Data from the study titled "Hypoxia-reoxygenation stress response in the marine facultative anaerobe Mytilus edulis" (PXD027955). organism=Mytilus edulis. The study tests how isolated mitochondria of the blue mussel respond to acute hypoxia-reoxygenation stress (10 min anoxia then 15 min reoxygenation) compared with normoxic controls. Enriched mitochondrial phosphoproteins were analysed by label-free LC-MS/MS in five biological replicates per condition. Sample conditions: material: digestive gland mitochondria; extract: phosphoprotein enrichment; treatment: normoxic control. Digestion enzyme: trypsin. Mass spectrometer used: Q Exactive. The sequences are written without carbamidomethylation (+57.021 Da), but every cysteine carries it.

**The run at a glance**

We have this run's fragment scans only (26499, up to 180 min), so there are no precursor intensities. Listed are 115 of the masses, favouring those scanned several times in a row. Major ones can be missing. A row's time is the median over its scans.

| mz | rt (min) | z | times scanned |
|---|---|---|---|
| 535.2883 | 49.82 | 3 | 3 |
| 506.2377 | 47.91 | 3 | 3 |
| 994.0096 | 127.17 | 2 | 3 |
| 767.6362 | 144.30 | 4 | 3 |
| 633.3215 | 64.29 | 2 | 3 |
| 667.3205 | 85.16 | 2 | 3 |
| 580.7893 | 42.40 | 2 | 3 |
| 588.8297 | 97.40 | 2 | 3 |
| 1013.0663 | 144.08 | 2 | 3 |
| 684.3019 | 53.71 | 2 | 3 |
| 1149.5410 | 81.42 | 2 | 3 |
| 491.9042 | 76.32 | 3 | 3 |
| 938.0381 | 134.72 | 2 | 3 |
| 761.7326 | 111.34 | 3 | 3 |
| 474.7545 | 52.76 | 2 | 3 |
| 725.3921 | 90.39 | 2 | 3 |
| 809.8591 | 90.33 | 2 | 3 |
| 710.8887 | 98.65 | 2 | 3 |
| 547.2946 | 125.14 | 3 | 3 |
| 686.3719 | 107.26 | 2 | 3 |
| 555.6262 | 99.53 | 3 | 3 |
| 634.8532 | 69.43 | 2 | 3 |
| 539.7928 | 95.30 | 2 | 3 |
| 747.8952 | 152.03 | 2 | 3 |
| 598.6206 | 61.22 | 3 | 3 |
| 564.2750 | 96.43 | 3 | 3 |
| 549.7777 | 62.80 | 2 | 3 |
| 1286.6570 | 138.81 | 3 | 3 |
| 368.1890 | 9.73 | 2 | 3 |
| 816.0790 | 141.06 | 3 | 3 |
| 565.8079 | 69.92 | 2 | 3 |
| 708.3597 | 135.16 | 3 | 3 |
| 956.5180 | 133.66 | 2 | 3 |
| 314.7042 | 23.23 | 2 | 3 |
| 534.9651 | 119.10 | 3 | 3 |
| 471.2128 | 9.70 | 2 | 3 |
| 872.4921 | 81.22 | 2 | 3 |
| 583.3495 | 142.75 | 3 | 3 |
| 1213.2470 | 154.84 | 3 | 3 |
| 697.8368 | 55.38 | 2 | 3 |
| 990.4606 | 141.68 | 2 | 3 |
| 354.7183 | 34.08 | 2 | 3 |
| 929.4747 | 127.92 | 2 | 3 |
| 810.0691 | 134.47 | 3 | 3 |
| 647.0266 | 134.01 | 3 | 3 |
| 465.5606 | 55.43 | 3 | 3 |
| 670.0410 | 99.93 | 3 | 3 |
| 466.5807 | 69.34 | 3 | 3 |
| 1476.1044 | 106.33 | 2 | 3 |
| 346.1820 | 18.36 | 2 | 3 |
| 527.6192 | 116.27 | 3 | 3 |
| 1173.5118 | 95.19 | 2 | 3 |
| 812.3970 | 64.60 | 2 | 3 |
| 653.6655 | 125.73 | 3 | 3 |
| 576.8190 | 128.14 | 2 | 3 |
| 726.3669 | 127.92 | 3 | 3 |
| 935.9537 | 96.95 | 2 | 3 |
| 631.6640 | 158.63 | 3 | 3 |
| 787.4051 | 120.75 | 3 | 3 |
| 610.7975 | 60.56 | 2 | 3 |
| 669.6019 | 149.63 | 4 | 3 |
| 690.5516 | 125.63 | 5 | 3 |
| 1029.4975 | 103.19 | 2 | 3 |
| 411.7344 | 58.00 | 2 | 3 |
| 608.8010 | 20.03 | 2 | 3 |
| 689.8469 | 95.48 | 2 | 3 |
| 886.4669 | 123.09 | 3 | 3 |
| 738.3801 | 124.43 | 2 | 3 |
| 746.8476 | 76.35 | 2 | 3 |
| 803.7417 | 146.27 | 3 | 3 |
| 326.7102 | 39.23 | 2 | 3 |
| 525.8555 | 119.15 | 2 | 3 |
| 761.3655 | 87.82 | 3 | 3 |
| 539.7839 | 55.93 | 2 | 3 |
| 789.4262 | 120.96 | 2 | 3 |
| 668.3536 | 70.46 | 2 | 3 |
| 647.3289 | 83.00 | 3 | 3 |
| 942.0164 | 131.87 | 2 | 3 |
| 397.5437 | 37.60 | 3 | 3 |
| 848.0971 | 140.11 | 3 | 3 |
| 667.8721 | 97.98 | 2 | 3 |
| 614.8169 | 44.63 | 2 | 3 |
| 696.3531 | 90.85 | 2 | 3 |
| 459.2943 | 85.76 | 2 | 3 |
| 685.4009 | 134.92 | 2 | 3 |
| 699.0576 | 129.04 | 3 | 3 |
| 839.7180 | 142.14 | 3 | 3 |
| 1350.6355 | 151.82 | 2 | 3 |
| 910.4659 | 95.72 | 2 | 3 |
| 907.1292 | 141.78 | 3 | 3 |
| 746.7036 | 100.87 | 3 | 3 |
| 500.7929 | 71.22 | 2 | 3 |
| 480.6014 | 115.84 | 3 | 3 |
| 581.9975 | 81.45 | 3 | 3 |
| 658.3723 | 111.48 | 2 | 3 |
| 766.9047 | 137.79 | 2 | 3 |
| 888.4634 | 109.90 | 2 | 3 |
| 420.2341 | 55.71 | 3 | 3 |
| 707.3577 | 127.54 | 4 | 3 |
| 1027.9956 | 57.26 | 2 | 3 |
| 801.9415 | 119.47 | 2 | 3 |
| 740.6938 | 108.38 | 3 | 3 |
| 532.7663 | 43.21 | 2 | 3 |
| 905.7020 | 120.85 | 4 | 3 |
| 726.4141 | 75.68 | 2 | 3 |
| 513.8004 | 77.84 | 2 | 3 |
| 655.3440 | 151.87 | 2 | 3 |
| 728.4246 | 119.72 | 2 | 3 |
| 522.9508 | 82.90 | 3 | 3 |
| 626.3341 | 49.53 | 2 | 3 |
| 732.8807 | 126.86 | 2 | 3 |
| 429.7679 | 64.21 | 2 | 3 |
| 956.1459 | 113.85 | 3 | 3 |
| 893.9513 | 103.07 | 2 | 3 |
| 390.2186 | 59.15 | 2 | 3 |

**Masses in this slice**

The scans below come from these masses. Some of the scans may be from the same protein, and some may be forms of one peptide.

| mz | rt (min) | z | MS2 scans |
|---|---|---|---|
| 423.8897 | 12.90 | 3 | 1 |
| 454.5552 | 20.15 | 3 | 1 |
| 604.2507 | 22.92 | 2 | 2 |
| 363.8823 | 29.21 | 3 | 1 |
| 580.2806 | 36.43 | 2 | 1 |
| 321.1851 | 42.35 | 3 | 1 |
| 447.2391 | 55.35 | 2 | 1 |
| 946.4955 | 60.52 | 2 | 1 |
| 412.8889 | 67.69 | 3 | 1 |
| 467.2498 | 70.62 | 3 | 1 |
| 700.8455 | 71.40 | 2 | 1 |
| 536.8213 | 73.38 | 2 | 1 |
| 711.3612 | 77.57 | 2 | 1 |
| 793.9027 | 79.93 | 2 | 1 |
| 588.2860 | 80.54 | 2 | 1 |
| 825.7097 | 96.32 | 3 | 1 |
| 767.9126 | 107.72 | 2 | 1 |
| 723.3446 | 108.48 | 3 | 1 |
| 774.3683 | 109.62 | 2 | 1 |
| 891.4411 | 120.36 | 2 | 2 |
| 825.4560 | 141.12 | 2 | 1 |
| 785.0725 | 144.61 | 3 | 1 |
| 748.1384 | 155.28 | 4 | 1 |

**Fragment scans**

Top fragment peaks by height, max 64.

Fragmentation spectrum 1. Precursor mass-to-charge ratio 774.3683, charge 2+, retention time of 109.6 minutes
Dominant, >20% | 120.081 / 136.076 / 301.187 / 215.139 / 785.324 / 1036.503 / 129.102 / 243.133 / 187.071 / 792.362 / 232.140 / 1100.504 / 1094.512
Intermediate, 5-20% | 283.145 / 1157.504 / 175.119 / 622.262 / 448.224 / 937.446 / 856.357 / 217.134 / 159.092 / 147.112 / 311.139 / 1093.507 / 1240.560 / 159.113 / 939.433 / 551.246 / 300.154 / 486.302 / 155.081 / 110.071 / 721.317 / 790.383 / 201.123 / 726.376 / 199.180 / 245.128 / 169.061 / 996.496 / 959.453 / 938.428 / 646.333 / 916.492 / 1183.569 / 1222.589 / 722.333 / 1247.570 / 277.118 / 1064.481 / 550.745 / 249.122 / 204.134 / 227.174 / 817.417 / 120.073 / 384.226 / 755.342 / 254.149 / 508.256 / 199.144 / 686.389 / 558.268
Ions assigned: 120.081 [immonium F], 129.102 [y1-H2O], 136.076 [immonium Y], 147.112 [y1], 169.061 [b2-H2O], 187.071 [b2], 204.134 [y2], 300.154 [b3], 301.187 [y3], 384.226 [y4-CH4SO], 448.224 [y4], 726.376 [y7-CH4SO], 790.383 [y7], 937.446 [y8], 1036.503 [y9-CH4SO], 1100.504 [y9], 1247.570 [y10]
Ranked matches: {"EGIFYFENVM[Oxidation]PGK with an M+1 precursor": "99%"}

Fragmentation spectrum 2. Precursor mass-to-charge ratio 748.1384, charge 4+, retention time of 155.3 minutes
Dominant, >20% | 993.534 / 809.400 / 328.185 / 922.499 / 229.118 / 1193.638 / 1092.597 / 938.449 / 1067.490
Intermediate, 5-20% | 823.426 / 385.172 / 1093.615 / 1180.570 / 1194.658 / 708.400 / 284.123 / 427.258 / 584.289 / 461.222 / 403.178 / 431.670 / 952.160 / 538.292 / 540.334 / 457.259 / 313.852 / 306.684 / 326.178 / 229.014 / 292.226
Ions assigned: 229.118 [b2], 328.185 [b3], 427.258 [b4], 540.334 [b5], 584.289 [y5], 809.400 [y7], 938.449 [y8], 1067.490 [y9], 1180.570 [y10]
Ranked matches: {"DLVVLLYETSLLASGFSLEEPQSHANR with an M+1 precursor": "90%"}

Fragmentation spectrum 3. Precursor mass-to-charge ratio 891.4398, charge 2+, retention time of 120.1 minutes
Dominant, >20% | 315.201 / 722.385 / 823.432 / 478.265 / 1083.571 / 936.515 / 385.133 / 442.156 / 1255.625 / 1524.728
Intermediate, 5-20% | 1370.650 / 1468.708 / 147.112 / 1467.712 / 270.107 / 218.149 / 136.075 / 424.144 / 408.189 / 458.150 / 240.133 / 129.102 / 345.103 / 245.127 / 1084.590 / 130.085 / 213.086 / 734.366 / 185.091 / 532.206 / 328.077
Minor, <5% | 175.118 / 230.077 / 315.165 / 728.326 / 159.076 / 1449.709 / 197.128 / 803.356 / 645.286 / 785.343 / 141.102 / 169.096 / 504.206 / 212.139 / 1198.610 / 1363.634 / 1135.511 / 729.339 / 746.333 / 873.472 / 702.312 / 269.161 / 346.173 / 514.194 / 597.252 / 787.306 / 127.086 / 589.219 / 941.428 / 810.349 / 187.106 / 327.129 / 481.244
Ions assigned: 129.102 [y1-H2O], 130.085 [y1-NH3], 136.075 [immonium Y], 141.102 [PA-CO internal], 147.112 [y1], 159.076 [b2], 169.096 [PA internal], 185.091 [PD-CO internal], 213.086 [PD internal], 218.149 [y2], 240.133 [b3-H2O], 245.127 [PF internal], 270.107 [GPD internal], 315.165 [b4], 315.201 [y3], 327.129 [GPDG internal], 346.173 [TPF internal], 385.133 [PDGD internal], 408.189 [PFY internal], 478.265 [y4], 645.286 [PDGDFL internal], 722.385 [y6], 823.432 [y7], 936.515 [y8], 941.428 [b10-H2O], 1198.610 [y10], 1255.625 [y11], 1370.650 [y12], 1449.709 [y13-H2O], 1467.712 [y13], 1468.708 [y13 13C], 1524.728 [y14]
Ranked matches: {"GTVGPDGDFLTPFYPAK": "99%"}

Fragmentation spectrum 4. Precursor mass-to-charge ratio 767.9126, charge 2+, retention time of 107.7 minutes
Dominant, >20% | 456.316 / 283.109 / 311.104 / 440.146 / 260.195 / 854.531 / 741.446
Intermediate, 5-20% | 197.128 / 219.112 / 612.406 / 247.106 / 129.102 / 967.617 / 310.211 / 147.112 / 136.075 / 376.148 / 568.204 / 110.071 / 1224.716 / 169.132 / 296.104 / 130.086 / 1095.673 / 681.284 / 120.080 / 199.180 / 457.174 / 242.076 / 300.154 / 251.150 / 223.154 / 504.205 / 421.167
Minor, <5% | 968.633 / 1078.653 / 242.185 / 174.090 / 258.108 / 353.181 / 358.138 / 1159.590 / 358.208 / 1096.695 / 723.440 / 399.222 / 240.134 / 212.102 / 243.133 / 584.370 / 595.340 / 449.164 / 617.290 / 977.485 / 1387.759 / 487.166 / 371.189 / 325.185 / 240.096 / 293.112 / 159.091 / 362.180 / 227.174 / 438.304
Ions assigned: 129.102 [y1-H2O], 130.086 [y1-NH3], 136.075 [immonium Y], 147.112 [y1], 169.132 [VP-CO internal], 197.128 [VP internal], 199.180 [LI-CO internal], 227.174 [LI internal], 240.096 [EQ-H2O internal], 242.185 [y2-H2O], 243.133 [IE internal], 247.106 [b2-CH4SO], 258.108 [EQ internal], 260.195 [y2], 283.109 [a2], 293.112 [YE internal], 300.154 [IEG internal], 310.211 [PVL internal], 311.104 [b2], 353.181 [EQL-H2O internal], 371.189 [EQL internal], 376.148 [b3-CH4SO], 399.222 [IEGV internal], 421.167 [YEQ internal], 438.304 [y4-H2O], 440.146 [b3], 456.316 [y4], 504.205 [b4-CH4SO], 568.204 [b4], 612.406 [y6], 617.290 [b5-CH4SO], 681.284 [b5], 723.440 [y7-H2O], 741.446 [y7], 854.531 [y8], 967.617 [y9], 1078.653 [y10-NH3], 1095.673 [y10], 1224.716 [y11]
Ranked matches: {"M[Oxidation]YEQLIEGVPVLK": "99%"}

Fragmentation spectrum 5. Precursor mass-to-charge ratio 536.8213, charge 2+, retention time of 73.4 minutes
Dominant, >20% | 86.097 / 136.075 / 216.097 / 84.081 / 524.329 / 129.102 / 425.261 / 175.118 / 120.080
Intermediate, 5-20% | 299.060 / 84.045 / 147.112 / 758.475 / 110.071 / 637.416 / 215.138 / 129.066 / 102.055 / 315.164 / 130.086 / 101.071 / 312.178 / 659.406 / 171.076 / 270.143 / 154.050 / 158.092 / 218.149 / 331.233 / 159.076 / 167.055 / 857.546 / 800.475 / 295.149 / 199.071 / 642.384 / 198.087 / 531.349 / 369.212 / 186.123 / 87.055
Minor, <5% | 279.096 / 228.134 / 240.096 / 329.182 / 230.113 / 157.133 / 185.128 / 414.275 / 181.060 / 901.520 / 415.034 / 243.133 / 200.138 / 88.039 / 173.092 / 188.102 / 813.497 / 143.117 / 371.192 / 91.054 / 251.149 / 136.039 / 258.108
Ions assigned: 84.045 [immonium Q-NH3], 84.081 [immonium K-NH3], 86.097 [immonium L/I], 87.055 [immonium N], 101.071 [immonium Q], 129.102 [y1-H2O], 130.086 [y1-NH3], 147.112 [y1], 188.102 [a2], 198.087 [b2-H2O], 199.071 [b2-NH3], 200.138 [y2-H2O], 216.097 [b2], 218.149 [y2], 315.164 [b3], 329.182 [QSL internal], 331.233 [y3], 531.349 [y5], 642.384 [y6-NH3], 659.406 [y6], 758.475 [y7], 857.546 [y8]
Ranked matches: {"TNVVQSLIAK": "99%"}

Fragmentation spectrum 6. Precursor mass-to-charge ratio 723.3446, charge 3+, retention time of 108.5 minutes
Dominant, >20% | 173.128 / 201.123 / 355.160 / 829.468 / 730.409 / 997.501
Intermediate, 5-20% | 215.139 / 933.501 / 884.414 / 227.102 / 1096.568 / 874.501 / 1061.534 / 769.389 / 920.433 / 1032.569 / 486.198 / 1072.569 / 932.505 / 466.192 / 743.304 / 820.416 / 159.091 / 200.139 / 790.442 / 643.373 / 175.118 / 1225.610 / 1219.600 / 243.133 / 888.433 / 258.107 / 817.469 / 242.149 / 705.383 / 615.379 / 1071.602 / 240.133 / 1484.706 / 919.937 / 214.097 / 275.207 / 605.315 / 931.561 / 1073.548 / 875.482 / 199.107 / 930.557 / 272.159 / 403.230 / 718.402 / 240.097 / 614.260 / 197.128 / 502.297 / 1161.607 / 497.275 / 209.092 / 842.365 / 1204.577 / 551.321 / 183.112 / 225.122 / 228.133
Ions assigned: 173.128 [a2], 183.112 [b2-H2O], 201.123 [b2], 275.207 [y2], 355.160 [PEQ internal], 486.198 [PEQM internal], 551.321 [y4], 614.260 [PEQMQ internal], 743.304 [PEQMQE internal], 769.389 [y6], 820.416 [y7-CH4SO], 884.414 [y7], 919.937 [y15²⁺], 920.433 [y15²⁺ 13C], 933.501 [y8-CH4SO], 997.501 [y8], 1032.569 [y9-CH4SO], 1096.568 [y9], 1161.607 [y10-CH4SO], 1225.610 [y10], 1484.706 [y12]
Ranked matches: {"SLEPEQMQEVLDAM[Oxidation]FEKK": "99%"}

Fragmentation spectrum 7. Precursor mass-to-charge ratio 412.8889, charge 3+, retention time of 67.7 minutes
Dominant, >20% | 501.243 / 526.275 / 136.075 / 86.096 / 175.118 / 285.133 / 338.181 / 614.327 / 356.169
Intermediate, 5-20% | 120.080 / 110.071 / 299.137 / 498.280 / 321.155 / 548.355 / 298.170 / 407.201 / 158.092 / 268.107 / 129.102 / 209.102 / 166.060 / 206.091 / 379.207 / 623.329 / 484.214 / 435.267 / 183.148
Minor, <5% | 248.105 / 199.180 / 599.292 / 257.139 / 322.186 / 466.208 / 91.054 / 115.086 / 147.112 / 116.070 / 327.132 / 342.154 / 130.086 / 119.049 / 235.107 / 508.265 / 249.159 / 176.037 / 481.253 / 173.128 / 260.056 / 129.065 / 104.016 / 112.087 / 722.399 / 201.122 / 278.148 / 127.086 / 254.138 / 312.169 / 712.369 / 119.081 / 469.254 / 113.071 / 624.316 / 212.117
Ions assigned: 86.096 [immonium L/I], 110.071 [immonium H], 112.087 [immonium R-NH3], 136.075 [immonium Y], 158.092 [y1-NH3], 173.128 [a2], 175.118 [y1], 201.122 [b2], 338.181 [b3], 501.243 [b4], 614.327 [b5]
Ranked matches: {"LSHYLSLM[Oxidation]TR": "35%", "AMGDWKLLFR": "10%"}

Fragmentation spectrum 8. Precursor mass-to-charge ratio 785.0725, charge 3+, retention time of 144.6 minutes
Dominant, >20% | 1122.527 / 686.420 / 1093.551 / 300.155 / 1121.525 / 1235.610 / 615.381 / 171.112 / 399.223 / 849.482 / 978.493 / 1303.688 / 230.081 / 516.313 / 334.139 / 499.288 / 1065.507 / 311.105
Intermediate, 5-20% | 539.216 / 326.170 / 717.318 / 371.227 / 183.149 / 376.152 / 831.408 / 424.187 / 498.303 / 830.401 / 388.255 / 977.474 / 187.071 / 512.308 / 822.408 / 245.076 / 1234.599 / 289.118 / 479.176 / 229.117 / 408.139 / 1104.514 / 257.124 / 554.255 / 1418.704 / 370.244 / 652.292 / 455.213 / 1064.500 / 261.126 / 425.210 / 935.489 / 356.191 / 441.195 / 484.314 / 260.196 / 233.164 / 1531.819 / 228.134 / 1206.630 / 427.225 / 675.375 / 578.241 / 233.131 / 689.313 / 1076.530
Ions assigned: 171.112 [b2], 228.134 [VQ internal], 229.117 [EV internal], 233.131 [M[Oxidation]I-CO internal], 245.076 [DE internal], 257.124 [QQ internal], 260.196 [y2], 261.126 [M[Oxidation]I internal], 300.155 [b3], 311.105 [YM[Oxidation] internal], 326.170 [IDP internal], 356.191 [VQQ internal], 370.244 [y3-H2O], 371.227 [y3-NH3], 376.152 [M[Oxidation]ID internal], 388.255 [y3], 399.223 [b4], 408.139 [DEY internal], 424.187 [IYM[Oxidation] internal], 441.195 [DPID internal], 455.213 [PIDE internal], 479.176 [DEYA internal], 484.314 [a5], 498.303 [y4-H2O], 499.288 [y4-NH3], 512.308 [b5], 516.313 [y4], 539.216 [YM[Oxidation]ID internal], 615.381 [y5], 675.375 [b6], 686.420 [y6], 689.313 [PIDEYA internal], 822.408 [b7], 831.408 [y14-NH3²⁺], 849.482 [y7], 935.489 [b8], 1076.530 [y9-NH3], 1093.551 [y9], 1206.630 [y10], 1303.688 [y11], 1418.704 [y12]
Ranked matches: {"GLEVIYM[Oxidation]IDPIDEYAVQQLK": "99%"}
Probably mixed in: DAFLGSFLYEYSR (2+, m/z 784.38): 187.071 [b2], 334.139 [b3], 425.210 [y3], 554.255 [y4], 717.318 [y5], 830.401 [y6], 977.474 [y7], 1064.500 [y8], 1121.525 [y9]

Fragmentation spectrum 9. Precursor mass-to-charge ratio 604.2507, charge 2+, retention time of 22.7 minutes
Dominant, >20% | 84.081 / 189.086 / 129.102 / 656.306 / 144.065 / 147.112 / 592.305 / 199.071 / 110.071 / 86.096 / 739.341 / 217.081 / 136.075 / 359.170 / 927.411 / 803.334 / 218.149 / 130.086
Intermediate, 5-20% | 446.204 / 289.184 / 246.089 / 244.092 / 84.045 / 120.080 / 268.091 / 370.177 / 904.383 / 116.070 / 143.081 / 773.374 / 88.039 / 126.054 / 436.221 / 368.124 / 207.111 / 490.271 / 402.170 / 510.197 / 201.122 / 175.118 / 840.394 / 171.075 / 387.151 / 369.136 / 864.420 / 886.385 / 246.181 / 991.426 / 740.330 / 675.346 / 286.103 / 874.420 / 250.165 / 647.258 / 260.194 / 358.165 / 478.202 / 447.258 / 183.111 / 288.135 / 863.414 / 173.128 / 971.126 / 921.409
Ions assigned: 84.081 [immonium K-NH3], 88.039 [a1], 129.102 [y1-H2O], 130.086 [y1-NH3], 136.075 [immonium Y], 147.112 [y1], 189.086 [a2], 199.071 [b2-H2O], 201.122 [y2-NH3], 217.081 [b2], 218.149 [y2], 286.103 [b3-H2O], 289.184 [y3], 368.124 [M[Oxidation]GY internal], 387.151 [b4-H2O], 402.170 [y7²⁺], 436.221 [y4], 592.305 [y6-CH4SO], 656.306 [y6], 739.341 [y7-CH4SO], 803.334 [y7], 886.385 [y8-H2O], 904.383 [y8], 991.426 [y9]
Ranked matches: {"DTSTM[Oxidation]GYM[Oxidation]AAK": "99%"}

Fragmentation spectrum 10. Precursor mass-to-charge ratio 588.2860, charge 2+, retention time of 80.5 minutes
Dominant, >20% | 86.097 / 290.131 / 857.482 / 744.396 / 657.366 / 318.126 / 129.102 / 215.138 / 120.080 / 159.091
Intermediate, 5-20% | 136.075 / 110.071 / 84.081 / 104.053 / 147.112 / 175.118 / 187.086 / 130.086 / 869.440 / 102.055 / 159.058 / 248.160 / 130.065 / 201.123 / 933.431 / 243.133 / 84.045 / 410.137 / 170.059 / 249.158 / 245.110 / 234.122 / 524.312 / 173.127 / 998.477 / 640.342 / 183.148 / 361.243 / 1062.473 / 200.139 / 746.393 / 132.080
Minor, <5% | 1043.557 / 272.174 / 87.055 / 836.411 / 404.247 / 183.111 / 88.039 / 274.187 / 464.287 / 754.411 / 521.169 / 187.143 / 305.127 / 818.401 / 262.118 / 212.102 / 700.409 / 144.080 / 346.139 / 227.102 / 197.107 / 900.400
Ions assigned: 84.045 [immonium E-H2O], 84.081 [immonium K-NH3], 86.097 [immonium L/I], 88.039 [immonium D], 102.055 [immonium E], 104.053 [immonium M], 120.080 [immonium F], 129.102 [y1-H2O], 130.086 [y1-NH3], 136.075 [immonium Y], 147.112 [y1], 215.138 [a2], 243.133 [b2], 248.160 [y2], 361.243 [y3], 410.137 [DFM[Oxidation] internal], 524.312 [y4], 754.411 [y6-CH4SO], 818.401 [y6], 869.440 [y7-CH4SO], 933.431 [y7], 998.477 [y8-CH4SO], 1062.473 [y8]
Ranked matches: {"IEDFM[Oxidation]YLTK": "99%"}
Probably mixed in: MWLSPNGTIR (2+, m/z 587.80): 175.118 [y1], 318.126 [b2], 657.366 [y6], 744.396 [y7], 857.482 [y8], 1043.557 [y9]

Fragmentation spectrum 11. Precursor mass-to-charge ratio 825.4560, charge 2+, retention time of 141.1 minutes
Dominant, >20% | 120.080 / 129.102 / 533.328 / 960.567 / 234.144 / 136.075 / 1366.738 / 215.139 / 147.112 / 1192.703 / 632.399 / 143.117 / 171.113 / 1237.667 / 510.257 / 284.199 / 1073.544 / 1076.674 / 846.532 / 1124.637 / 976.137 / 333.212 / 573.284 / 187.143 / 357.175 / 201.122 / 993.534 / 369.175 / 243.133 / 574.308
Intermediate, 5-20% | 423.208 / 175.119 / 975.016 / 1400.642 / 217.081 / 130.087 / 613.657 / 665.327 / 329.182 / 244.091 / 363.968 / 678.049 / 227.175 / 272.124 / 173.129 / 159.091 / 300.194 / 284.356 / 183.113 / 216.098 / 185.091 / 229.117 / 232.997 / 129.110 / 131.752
Ions assigned: 129.102 [y1-H2O], 130.087 [y1-NH3], 136.075 [immonium Y], 143.117 [a2], 147.112 [y1], 171.113 [b2], 234.144 [y2], 284.199 [b3], 300.194 [IVS internal], 329.182 [NTI internal], 333.212 [y3], 357.175 [LEN internal], 510.257 [b5-NH3], 533.328 [y5], 632.399 [y6], 846.532 [y8], 960.567 [y9], 1237.667 [y11], 1366.738 [y12]
Ranked matches: {"GLLENYNTIVSLVSK": "99%"}

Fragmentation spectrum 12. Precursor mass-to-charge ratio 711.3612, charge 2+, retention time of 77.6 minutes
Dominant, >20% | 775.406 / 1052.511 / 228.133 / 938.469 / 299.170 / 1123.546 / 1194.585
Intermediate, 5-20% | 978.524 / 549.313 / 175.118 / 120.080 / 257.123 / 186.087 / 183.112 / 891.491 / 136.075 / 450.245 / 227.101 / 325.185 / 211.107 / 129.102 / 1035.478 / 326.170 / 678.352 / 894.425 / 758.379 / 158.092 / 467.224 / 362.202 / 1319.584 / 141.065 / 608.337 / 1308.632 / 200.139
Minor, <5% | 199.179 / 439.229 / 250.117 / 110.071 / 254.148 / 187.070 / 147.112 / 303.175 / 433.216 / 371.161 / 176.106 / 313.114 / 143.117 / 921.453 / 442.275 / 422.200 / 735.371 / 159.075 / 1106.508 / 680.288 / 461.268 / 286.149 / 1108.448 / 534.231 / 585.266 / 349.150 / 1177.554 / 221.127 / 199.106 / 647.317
Ions assigned: 120.080 [immonium F], 136.075 [immonium Y], 158.092 [y1-NH3], 175.118 [y1], 186.087 [NA internal], 199.106 [PE-CO internal], 200.139 [a2], 211.107 [b2-NH3], 227.101 [PE internal], 228.133 [b2], 257.123 [NAA internal], 286.149 [y2-NH3], 299.170 [b3], 303.175 [y2], 326.170 [PEV internal], 349.150 [ANY internal], 433.216 [y3-NH3], 450.245 [y3], 467.224 [b5-NH3], 549.313 [y4], 647.317 [b6], 678.352 [y5], 758.379 [y6-NH3], 775.406 [y6], 938.469 [y7], 1035.478 [y8-NH3], 1052.511 [y8], 1123.546 [y9], 1177.554 [y10-NH3], 1194.585 [y10], 1308.632 [y11]
Ranked matches: {"INAANYPEVFQR": "99%"}

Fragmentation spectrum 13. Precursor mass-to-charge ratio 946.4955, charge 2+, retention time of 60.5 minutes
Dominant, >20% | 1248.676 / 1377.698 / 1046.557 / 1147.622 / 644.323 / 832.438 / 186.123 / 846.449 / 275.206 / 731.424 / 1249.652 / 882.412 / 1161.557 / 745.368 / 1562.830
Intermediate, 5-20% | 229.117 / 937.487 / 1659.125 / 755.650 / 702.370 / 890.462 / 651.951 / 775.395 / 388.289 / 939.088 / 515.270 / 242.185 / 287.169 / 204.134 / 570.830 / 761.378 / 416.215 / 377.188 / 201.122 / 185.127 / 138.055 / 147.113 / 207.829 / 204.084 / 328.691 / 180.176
Ions assigned: 147.113 [y1], 186.123 [GK internal], 201.122 [a2], 229.117 [b2], 242.185 [IK internal], 275.206 [y2], 287.169 [TGK internal], 388.289 [y3], 416.215 [TGKE internal], 515.270 [y9-NH3²⁺], 644.323 [b6], 731.424 [y6], 745.368 [b7], 832.438 [y15²⁺], 846.449 [y7], 937.487 [p-H2O²⁺], 1046.557 [y9], 1147.622 [y10], 1161.557 [b11], 1248.676 [y11], 1377.698 [y12], 1562.830 [y14]
Ranked matches: {"IDTGKETTTVDIDDIKK": "99%"}

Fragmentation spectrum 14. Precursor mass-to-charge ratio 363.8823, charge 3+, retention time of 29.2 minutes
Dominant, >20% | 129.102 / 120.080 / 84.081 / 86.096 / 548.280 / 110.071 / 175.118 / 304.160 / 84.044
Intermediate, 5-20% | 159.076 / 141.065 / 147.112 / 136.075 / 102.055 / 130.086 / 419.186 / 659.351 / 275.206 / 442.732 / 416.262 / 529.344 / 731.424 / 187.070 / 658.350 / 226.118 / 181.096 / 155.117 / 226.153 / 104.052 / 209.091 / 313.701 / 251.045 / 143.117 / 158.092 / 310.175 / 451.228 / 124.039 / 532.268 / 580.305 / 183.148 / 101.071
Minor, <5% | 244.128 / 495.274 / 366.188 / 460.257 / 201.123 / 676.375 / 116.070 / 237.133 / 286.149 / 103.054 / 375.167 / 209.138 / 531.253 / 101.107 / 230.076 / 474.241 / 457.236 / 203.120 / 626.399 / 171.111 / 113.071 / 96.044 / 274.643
Ions assigned: 84.081 [immonium K-NH3], 86.096 [immonium L/I], 101.107 [immonium K], 104.052 [immonium M], 129.102 [y1-H2O], 130.086 [y1-NH3], 147.112 [y1], 203.120 [a2], 275.206 [y2], 474.241 [b4], 731.424 [y6]
Ranked matches: {"VMKDILDKK": "90%"}

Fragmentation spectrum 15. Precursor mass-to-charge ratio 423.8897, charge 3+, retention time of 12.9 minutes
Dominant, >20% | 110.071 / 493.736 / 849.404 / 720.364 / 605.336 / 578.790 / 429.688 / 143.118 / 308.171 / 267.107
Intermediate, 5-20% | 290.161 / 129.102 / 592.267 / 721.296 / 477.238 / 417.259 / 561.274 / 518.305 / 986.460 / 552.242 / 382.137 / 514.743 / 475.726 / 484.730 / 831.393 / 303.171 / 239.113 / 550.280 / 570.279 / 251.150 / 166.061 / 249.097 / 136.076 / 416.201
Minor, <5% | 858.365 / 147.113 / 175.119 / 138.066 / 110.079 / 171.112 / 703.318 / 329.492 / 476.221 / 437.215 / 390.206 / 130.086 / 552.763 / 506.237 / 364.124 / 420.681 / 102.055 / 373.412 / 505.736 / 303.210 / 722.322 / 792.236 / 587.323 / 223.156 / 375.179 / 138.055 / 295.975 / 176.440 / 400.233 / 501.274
Ions assigned: 102.055 [immonium E], 110.071 [immonium H], 129.102 [y1-H2O], 130.086 [y1-NH3], 143.118 [a2], 147.113 [y1], 171.112 [b2], 223.156 [IH-CO internal], 239.113 [HE-CO internal], 249.097 [HE-H2O internal], 251.150 [IH internal], 267.107 [HE internal], 303.171 [y5²⁺], 303.210 [y2], 308.171 [GIH internal], 329.492 [y8³⁺], 364.124 [HED-H2O internal], 382.137 [HED internal], 400.233 [y3-NH3], 416.201 [y7-H2O²⁺], 417.259 [y3], 437.215 [GIHE internal], 484.730 [y8-H2O²⁺], 493.736 [y8²⁺], 501.274 [y4-NH3], 518.305 [y4], 550.280 [y9²⁺], 570.279 [y10-NH3²⁺], 578.790 [y10²⁺], 587.323 [y5-H2O], 605.336 [y5], 720.364 [y6], 831.393 [y7-H2O], 849.404 [y7], 986.460 [y8]
Ranked matches: {"LGIHEDSTNRK": "99%"}

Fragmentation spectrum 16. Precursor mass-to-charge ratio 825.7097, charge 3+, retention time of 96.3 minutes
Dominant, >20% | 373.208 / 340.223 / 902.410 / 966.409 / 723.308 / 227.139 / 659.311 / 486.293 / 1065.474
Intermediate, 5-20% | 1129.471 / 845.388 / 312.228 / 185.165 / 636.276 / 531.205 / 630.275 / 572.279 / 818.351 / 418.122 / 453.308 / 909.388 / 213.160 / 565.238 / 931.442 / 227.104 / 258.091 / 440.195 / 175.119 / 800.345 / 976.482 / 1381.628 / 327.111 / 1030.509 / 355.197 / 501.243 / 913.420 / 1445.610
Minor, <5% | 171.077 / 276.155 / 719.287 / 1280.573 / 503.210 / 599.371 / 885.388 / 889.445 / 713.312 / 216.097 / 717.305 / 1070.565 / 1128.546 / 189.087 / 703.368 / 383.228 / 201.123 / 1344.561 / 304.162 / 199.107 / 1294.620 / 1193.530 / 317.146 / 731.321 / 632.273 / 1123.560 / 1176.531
Ions assigned: 175.119 [y1], 185.165 [a2], 213.160 [b2], 304.162 [y2], 317.146 [TSQ internal], 383.228 [b4-H2O], 418.122 [PCC internal], 501.243 [y4-CH4SO], 531.205 [PCCI internal], 565.238 [y4], 572.279 [y5-CH4SO], 630.275 [PCCIV internal], 636.276 [y5], 659.311 [y6-CH4SO], 723.308 [y6], 731.321 [PCCIVT internal], 800.345 [b7-H2O], 818.351 [b7], 845.388 [y7-CH4SO], 902.410 [y8-CH4SO], 909.388 [y7], 913.420 [b8-H2O], 931.442 [b8], 966.409 [y8], 1030.509 [b9], 1065.474 [y9-CH4SO], 1129.471 [y9], 1193.530 [y10-CH4SO], 1344.561 [y11], 1445.610 [y12]
Ranked matches: {"LVTSPCCIVTSQYGWSANM[Oxidation]ER": "99%"}

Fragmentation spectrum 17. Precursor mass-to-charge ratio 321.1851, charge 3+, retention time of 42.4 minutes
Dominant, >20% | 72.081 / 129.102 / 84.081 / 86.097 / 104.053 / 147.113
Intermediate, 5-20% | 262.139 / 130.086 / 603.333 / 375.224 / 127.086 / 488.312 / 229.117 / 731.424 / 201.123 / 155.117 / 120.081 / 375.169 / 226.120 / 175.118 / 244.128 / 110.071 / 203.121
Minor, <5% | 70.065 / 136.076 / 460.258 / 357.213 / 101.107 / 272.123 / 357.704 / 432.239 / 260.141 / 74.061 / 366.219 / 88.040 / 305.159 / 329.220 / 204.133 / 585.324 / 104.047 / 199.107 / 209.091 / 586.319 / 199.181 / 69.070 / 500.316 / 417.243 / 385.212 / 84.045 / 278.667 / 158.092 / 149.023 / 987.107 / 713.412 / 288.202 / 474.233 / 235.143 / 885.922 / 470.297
Compared with scan 14, the neutral mass is about 128.09 Da lighter. Shared peaks include scan 14's b4 and y1. Shifted by that mass: that scan's y6 to 603.333 (y5 here).
Ions assigned: 72.081 [immonium V], 74.061 [y1²⁺], 84.081 [immonium K-NH3], 86.097 [immonium L/I], 88.040 [immonium D], 101.107 [immonium K], 104.053 [immonium M], 129.102 [y1-H2O], 130.086 [y1-NH3], 147.113 [y1], 201.123 [DI-CO internal], 203.121 [a2], 229.117 [DI internal], 244.128 [y2-H2O], 260.141 [MK internal], 262.139 [y2], 357.213 [y3-H2O], 357.704 [y6-NH3²⁺], 366.219 [y6²⁺], 375.169 [MKD internal], 375.224 [y3], 470.297 [y4-H2O], 474.233 [b4], 488.312 [y4], 585.324 [y5-H2O], 586.319 [y5-NH3], 603.333 [y5], 713.412 [y6-H2O], 731.424 [y6]
Ranked matches: {"VMKDILDK": "99%"}

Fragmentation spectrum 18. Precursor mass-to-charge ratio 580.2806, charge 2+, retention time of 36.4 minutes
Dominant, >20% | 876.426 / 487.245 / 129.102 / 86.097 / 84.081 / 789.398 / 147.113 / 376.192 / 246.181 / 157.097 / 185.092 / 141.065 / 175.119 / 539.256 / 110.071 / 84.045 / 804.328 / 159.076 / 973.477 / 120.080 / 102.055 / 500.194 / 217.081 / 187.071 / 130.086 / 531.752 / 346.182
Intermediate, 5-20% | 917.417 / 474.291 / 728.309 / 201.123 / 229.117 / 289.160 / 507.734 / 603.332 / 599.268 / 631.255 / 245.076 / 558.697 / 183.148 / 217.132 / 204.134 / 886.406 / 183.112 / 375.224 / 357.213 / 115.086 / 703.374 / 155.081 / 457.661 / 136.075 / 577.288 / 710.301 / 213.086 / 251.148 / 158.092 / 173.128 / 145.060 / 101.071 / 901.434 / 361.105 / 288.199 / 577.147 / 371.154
Ions assigned: 84.045 [immonium E-H2O], 84.081 [immonium K-NH3], 102.055 [immonium E], 129.102 [y1-H2O], 130.086 [y1-NH3], 147.113 [y1], 159.076 [a2], 187.071 [b2], 246.181 [y2], 357.213 [y3-H2O], 371.154 [b4], 375.224 [y3], 474.291 [y4], 487.245 [y9²⁺], 500.194 [PSGEE internal], 599.268 [PSGEEV internal], 603.332 [y5], 789.398 [y7], 876.426 [y8], 973.477 [y9]
Ranked matches: {"ADPSGEEVEVK": "90%"}

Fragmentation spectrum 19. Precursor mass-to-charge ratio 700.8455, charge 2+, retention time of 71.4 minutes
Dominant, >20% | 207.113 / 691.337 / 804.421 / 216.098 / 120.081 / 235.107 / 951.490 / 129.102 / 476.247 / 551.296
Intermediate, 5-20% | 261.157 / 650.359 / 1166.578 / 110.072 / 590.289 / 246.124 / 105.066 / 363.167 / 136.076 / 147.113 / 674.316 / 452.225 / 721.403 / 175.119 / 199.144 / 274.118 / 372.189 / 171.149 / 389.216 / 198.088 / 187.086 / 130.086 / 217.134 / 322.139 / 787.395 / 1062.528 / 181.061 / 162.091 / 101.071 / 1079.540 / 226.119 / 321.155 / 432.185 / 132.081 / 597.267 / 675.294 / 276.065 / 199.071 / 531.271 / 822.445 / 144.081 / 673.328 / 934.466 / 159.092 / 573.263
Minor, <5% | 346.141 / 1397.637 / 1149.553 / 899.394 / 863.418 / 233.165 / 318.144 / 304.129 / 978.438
Ions assigned: 101.071 [immonium Q], 120.081 [immonium F], 129.102 [y1-H2O], 130.086 [y1-NH3], 147.113 [y1], 198.088 [SQ-H2O internal], 207.113 [a2], 216.098 [SQ internal], 235.107 [b2], 261.157 [y2], 304.129 [b3-H2O], 322.139 [b3], 363.167 [FSQ internal], 372.189 [y3-NH3], 389.216 [y3], 432.185 [b4-H2O], 476.247 [y4], 531.271 [y9-H2O²⁺], 573.263 [y5-NH3], 590.289 [y5], 597.267 [b5], 673.328 [y6-H2O], 674.316 [y6-NH3], 691.337 [y6], 787.395 [y7-NH3], 804.421 [y7], 934.466 [y8-NH3], 951.490 [y8], 1062.528 [y9-NH3], 1079.540 [y9], 1149.553 [y10-NH3], 1166.578 [y10]
Ranked matches: {"SFSQFITNSQNK": "99%"}

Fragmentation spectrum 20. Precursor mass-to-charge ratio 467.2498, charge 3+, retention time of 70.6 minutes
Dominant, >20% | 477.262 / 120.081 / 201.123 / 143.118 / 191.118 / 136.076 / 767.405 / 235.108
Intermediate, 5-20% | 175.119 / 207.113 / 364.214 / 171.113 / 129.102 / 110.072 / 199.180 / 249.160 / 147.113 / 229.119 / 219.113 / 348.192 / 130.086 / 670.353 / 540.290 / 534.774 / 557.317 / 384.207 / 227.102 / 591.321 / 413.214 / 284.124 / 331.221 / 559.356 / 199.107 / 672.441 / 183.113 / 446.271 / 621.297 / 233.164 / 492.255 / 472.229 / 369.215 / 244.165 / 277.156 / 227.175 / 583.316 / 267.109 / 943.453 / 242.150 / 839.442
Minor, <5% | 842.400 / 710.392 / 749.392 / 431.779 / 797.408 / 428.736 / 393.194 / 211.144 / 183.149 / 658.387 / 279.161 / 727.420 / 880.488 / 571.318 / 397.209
Ions assigned: 120.081 [immonium F], 143.118 [GL-CO internal], 171.113 [GL internal], 175.119 [y1], 183.149 [LP-CO internal], 191.118 [a2], 199.107 [PE-CO internal], 201.123 [ID-CO internal], 211.144 [LP internal], 219.113 [b2], 227.102 [PE internal], 229.119 [ID internal], 279.161 [y4²⁺], 284.124 [PEG internal], 331.221 [y2], 364.214 [y6²⁺], 397.209 [PEGL internal], 428.736 [y7²⁺], 477.262 [y8²⁺], 534.774 [y9²⁺], 540.290 [y4-NH3], 557.317 [y4], 591.321 [y10²⁺], 710.392 [y6-NH3], 727.420 [y6], 839.442 [y7-NH3]
Ranked matches: {"AFIDPEGLPERR": "99%"}

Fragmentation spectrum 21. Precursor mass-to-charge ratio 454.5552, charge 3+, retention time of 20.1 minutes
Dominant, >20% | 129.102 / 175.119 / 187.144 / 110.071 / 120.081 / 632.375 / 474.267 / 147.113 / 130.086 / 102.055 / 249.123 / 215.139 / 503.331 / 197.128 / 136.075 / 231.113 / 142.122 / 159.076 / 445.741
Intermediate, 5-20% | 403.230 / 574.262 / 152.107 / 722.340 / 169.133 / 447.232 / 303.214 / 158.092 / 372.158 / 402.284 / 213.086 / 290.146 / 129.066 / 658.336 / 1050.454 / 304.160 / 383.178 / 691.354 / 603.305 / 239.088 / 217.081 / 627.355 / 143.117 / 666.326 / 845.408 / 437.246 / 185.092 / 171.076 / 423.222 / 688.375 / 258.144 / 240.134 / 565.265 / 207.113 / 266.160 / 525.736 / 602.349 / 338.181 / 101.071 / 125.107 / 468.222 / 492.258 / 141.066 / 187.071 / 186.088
Ions assigned: 102.055 [immonium E], 110.071 [immonium H], 120.081 [immonium F], 129.102 [y1-H2O], 130.086 [y1-NH3], 147.113 [y1], 187.144 [a2], 197.128 [b2-H2O], 215.139 [b2], 258.144 [y2-H2O], 383.178 [y9³⁺], 423.222 [y3], 468.222 [y7²⁺], 525.736 [y8²⁺], 574.262 [y9²⁺], 688.375 [y5]
Ranked matches: {"LTPDSCHKFEK": "99%"}

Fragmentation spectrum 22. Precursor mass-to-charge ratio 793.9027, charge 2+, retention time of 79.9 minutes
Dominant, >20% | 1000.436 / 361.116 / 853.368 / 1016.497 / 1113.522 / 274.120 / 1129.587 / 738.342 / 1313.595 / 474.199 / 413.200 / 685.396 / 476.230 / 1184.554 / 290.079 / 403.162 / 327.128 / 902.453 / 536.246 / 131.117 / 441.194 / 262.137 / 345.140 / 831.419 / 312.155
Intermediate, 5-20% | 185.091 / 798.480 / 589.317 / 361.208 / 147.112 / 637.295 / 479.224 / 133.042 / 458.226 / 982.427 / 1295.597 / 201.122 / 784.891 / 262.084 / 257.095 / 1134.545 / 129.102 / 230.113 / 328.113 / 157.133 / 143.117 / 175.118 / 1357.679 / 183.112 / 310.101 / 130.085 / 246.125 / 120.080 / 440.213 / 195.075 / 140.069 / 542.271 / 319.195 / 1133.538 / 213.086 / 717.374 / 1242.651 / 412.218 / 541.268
Ions assigned: 129.102 [y1-H2O], 130.085 [y1-NH3], 147.112 [y1], 230.113 [b3], 262.137 [y2], 327.128 [b4-H2O], 345.140 [b4], 361.208 [y3], 784.891 [p-H2O²⁺], 1113.522 [b10], 1242.651 [y10], 1357.679 [y11]
Ranked matches: {"ATGDYYNISKLVDK": "55%"}

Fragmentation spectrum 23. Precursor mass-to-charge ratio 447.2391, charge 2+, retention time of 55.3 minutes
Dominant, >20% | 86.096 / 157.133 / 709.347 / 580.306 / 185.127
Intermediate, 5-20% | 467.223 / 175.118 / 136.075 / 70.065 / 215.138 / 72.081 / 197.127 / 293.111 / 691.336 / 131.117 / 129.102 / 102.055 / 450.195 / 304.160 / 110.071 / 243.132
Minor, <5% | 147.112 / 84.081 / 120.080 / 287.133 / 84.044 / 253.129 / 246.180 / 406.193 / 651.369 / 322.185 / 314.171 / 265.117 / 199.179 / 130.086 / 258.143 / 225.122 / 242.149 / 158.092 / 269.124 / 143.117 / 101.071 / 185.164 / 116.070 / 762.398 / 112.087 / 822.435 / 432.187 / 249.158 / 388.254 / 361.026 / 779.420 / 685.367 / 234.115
Ions assigned: 84.044 [immonium E-H2O], 86.096 [immonium L/I], 102.055 [immonium E], 112.087 [immonium R-NH3], 136.075 [immonium Y], 157.133 [a2], 158.092 [y1-NH3], 175.118 [y1], 185.127 [b2], 215.138 [LE-CO internal], 225.122 [LE-H2O internal], 243.132 [LE internal], 265.117 [YE-CO internal], 287.133 [y2-NH3], 293.111 [YE internal], 304.160 [y2], 314.171 [b3], 406.193 [EIY internal], 450.195 [y3-NH3], 467.223 [y3], 580.306 [y4], 691.336 [y5-H2O], 709.347 [y5], 822.435 [y6]
Ranked matches: {"ALEIYER": "99%"}

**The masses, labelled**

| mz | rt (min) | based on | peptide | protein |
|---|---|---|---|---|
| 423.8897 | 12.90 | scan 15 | LGIHEDSTNRK | HSP90A (A0A8S3UNI6) |
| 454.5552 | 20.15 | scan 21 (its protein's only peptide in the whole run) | LTPDSCHKFEK | Nodal modulator 3,Nodal modulator 1,Nodal modulator 2 (A0A8S3PQE1) (rests on one peptide) |
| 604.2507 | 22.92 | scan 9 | DTSTM[Oxidation]GYM[Oxidation]AAK | HSP90A (A0A8S3UNI6) |
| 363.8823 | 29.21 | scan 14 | VMKDILDKK | HSP90A (A0A8S3UNI6) |
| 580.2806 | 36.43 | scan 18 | ADPSGEEVEVK | cAMP-dependent protein kinase type II regulatory subunit (A0A8S3THE1) |
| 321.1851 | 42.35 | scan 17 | VMKDILDK | HSP90A (A0A8S3UNI6) |
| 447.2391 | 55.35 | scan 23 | ALEIYER | cAMP-dependent protein kinase type II regulatory subunit (A0A8S3THE1) |
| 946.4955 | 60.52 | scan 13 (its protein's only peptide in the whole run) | IDTGKETTTVDIDDIKK | Ig-like domain-containing protein (A0A8S3T9S1) (rests on one peptide) |
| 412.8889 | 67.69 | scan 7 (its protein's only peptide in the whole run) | LSHYLSLM[Oxidation]TR (only a guess) | U5 small nuclear ribonucleoprotein 200 kDa helicase (A0A8S3QXN1), if the peptide is right (rests on one peptide) |
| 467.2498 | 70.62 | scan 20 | AFIDPEGLPERR | Glutamate carboxypeptidase 2 (A0A8S3QRK2) |
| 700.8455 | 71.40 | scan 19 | SFSQFITNSQNK | Phosphatidylinositol-3-phosphatase SAC1 (A0A8S3UIQ5) |
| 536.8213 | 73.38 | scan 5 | TNVVQSLIAK | Phosphatidylinositol-3-phosphatase SAC1 (A0A8S3UIQ5) |
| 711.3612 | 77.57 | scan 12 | INAANYPEVFQR | Phosphatidylinositol-3-phosphatase SAC1 (A0A8S3UIQ5) |
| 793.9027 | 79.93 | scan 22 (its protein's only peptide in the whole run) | ATGDYYNISKLVDK (uncertain) | Uncharacterized protein (A0A8S3VCC3), if the peptide is right (rests on one peptide) |
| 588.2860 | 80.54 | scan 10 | IEDFM[Oxidation]YLTK | Glutamate carboxypeptidase 2 (A0A8S3QRK2) |
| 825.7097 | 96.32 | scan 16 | LVTSPCCIVTSQYGWSANM[Oxidation]ER | HSP90A (A0A8S3UNI6) |
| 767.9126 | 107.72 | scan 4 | M[Oxidation]YEQLIEGVPVLK | cAMP-dependent protein kinase type II regulatory subunit (A0A8S3THE1) |
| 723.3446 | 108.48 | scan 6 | SLEPEQMQEVLDAM[Oxidation]FEKK | cAMP-dependent protein kinase type II regulatory subunit (A0A8S3THE1) |
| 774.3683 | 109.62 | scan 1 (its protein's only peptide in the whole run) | EGIFYFENVM[Oxidation]PGK with an M+1 precursor | Nodal modulator 3,Nodal modulator 1,Nodal modulator 2 (A0A8S3PQE1) (rests on one peptide) |
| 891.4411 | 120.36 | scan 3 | GTVGPDGDFLTPFYPAK | Glutamate carboxypeptidase 2 (A0A8S3QRK2) |
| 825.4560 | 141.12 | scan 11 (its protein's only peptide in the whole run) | GLLENYNTIVSLVSK | DCTN3 (A0A8S3SUE6) (rests on one peptide) |
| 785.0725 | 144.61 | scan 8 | GLEVIYM[Oxidation]IDPIDEYAVQQLK | HSP90A (A0A8S3UNI6) |
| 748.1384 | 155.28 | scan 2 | DLVVLLYETSLLASGFSLEEPQSHANR with an M+1 precursor | HSP90A (A0A8S3UNI6) |

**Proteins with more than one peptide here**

- Scans 1 and 21: 2 peptides of Nodal modulator 3,Nodal modulator 1,Nodal modulator 2 (MEDL_1484, A0A8S3PQE1). These scans cover residues 29-41 and 122-132 of its 533 residues.
- Scans 2, 8, 9, 14, 15, 16 and 17: 7 peptides of HSP90A (MEDL_57432, A0A8S3UNI6). These scans cover residues 696-706, 764-783, 823-831, 841-861, 870-880 and 910-936 of its 979 residues.
- Scans 3, 10 and 20: 3 peptides of Glutamate carboxypeptidase 2 (MEDL_12148, A0A8S3QRK2). These scans cover residues 238-246, 312-328 and 719-730 of its 795 residues.
- Scans 4, 6, 18 and 23: 4 peptides of cAMP-dependent protein kinase type II regulatory subunit (MEDL_45752, A0A8S3THE1). These scans cover residues 122-139, 227-246 and 290-300 of its 372 residues.
- Scans 5, 12 and 19: 3 peptides of Phosphatidylinositol-3-phosphatase SAC1 (MEDL_58254, A0A8S3UIQ5). These scans cover residues 243-254, 284-295 and 362-371 of its 570 residues.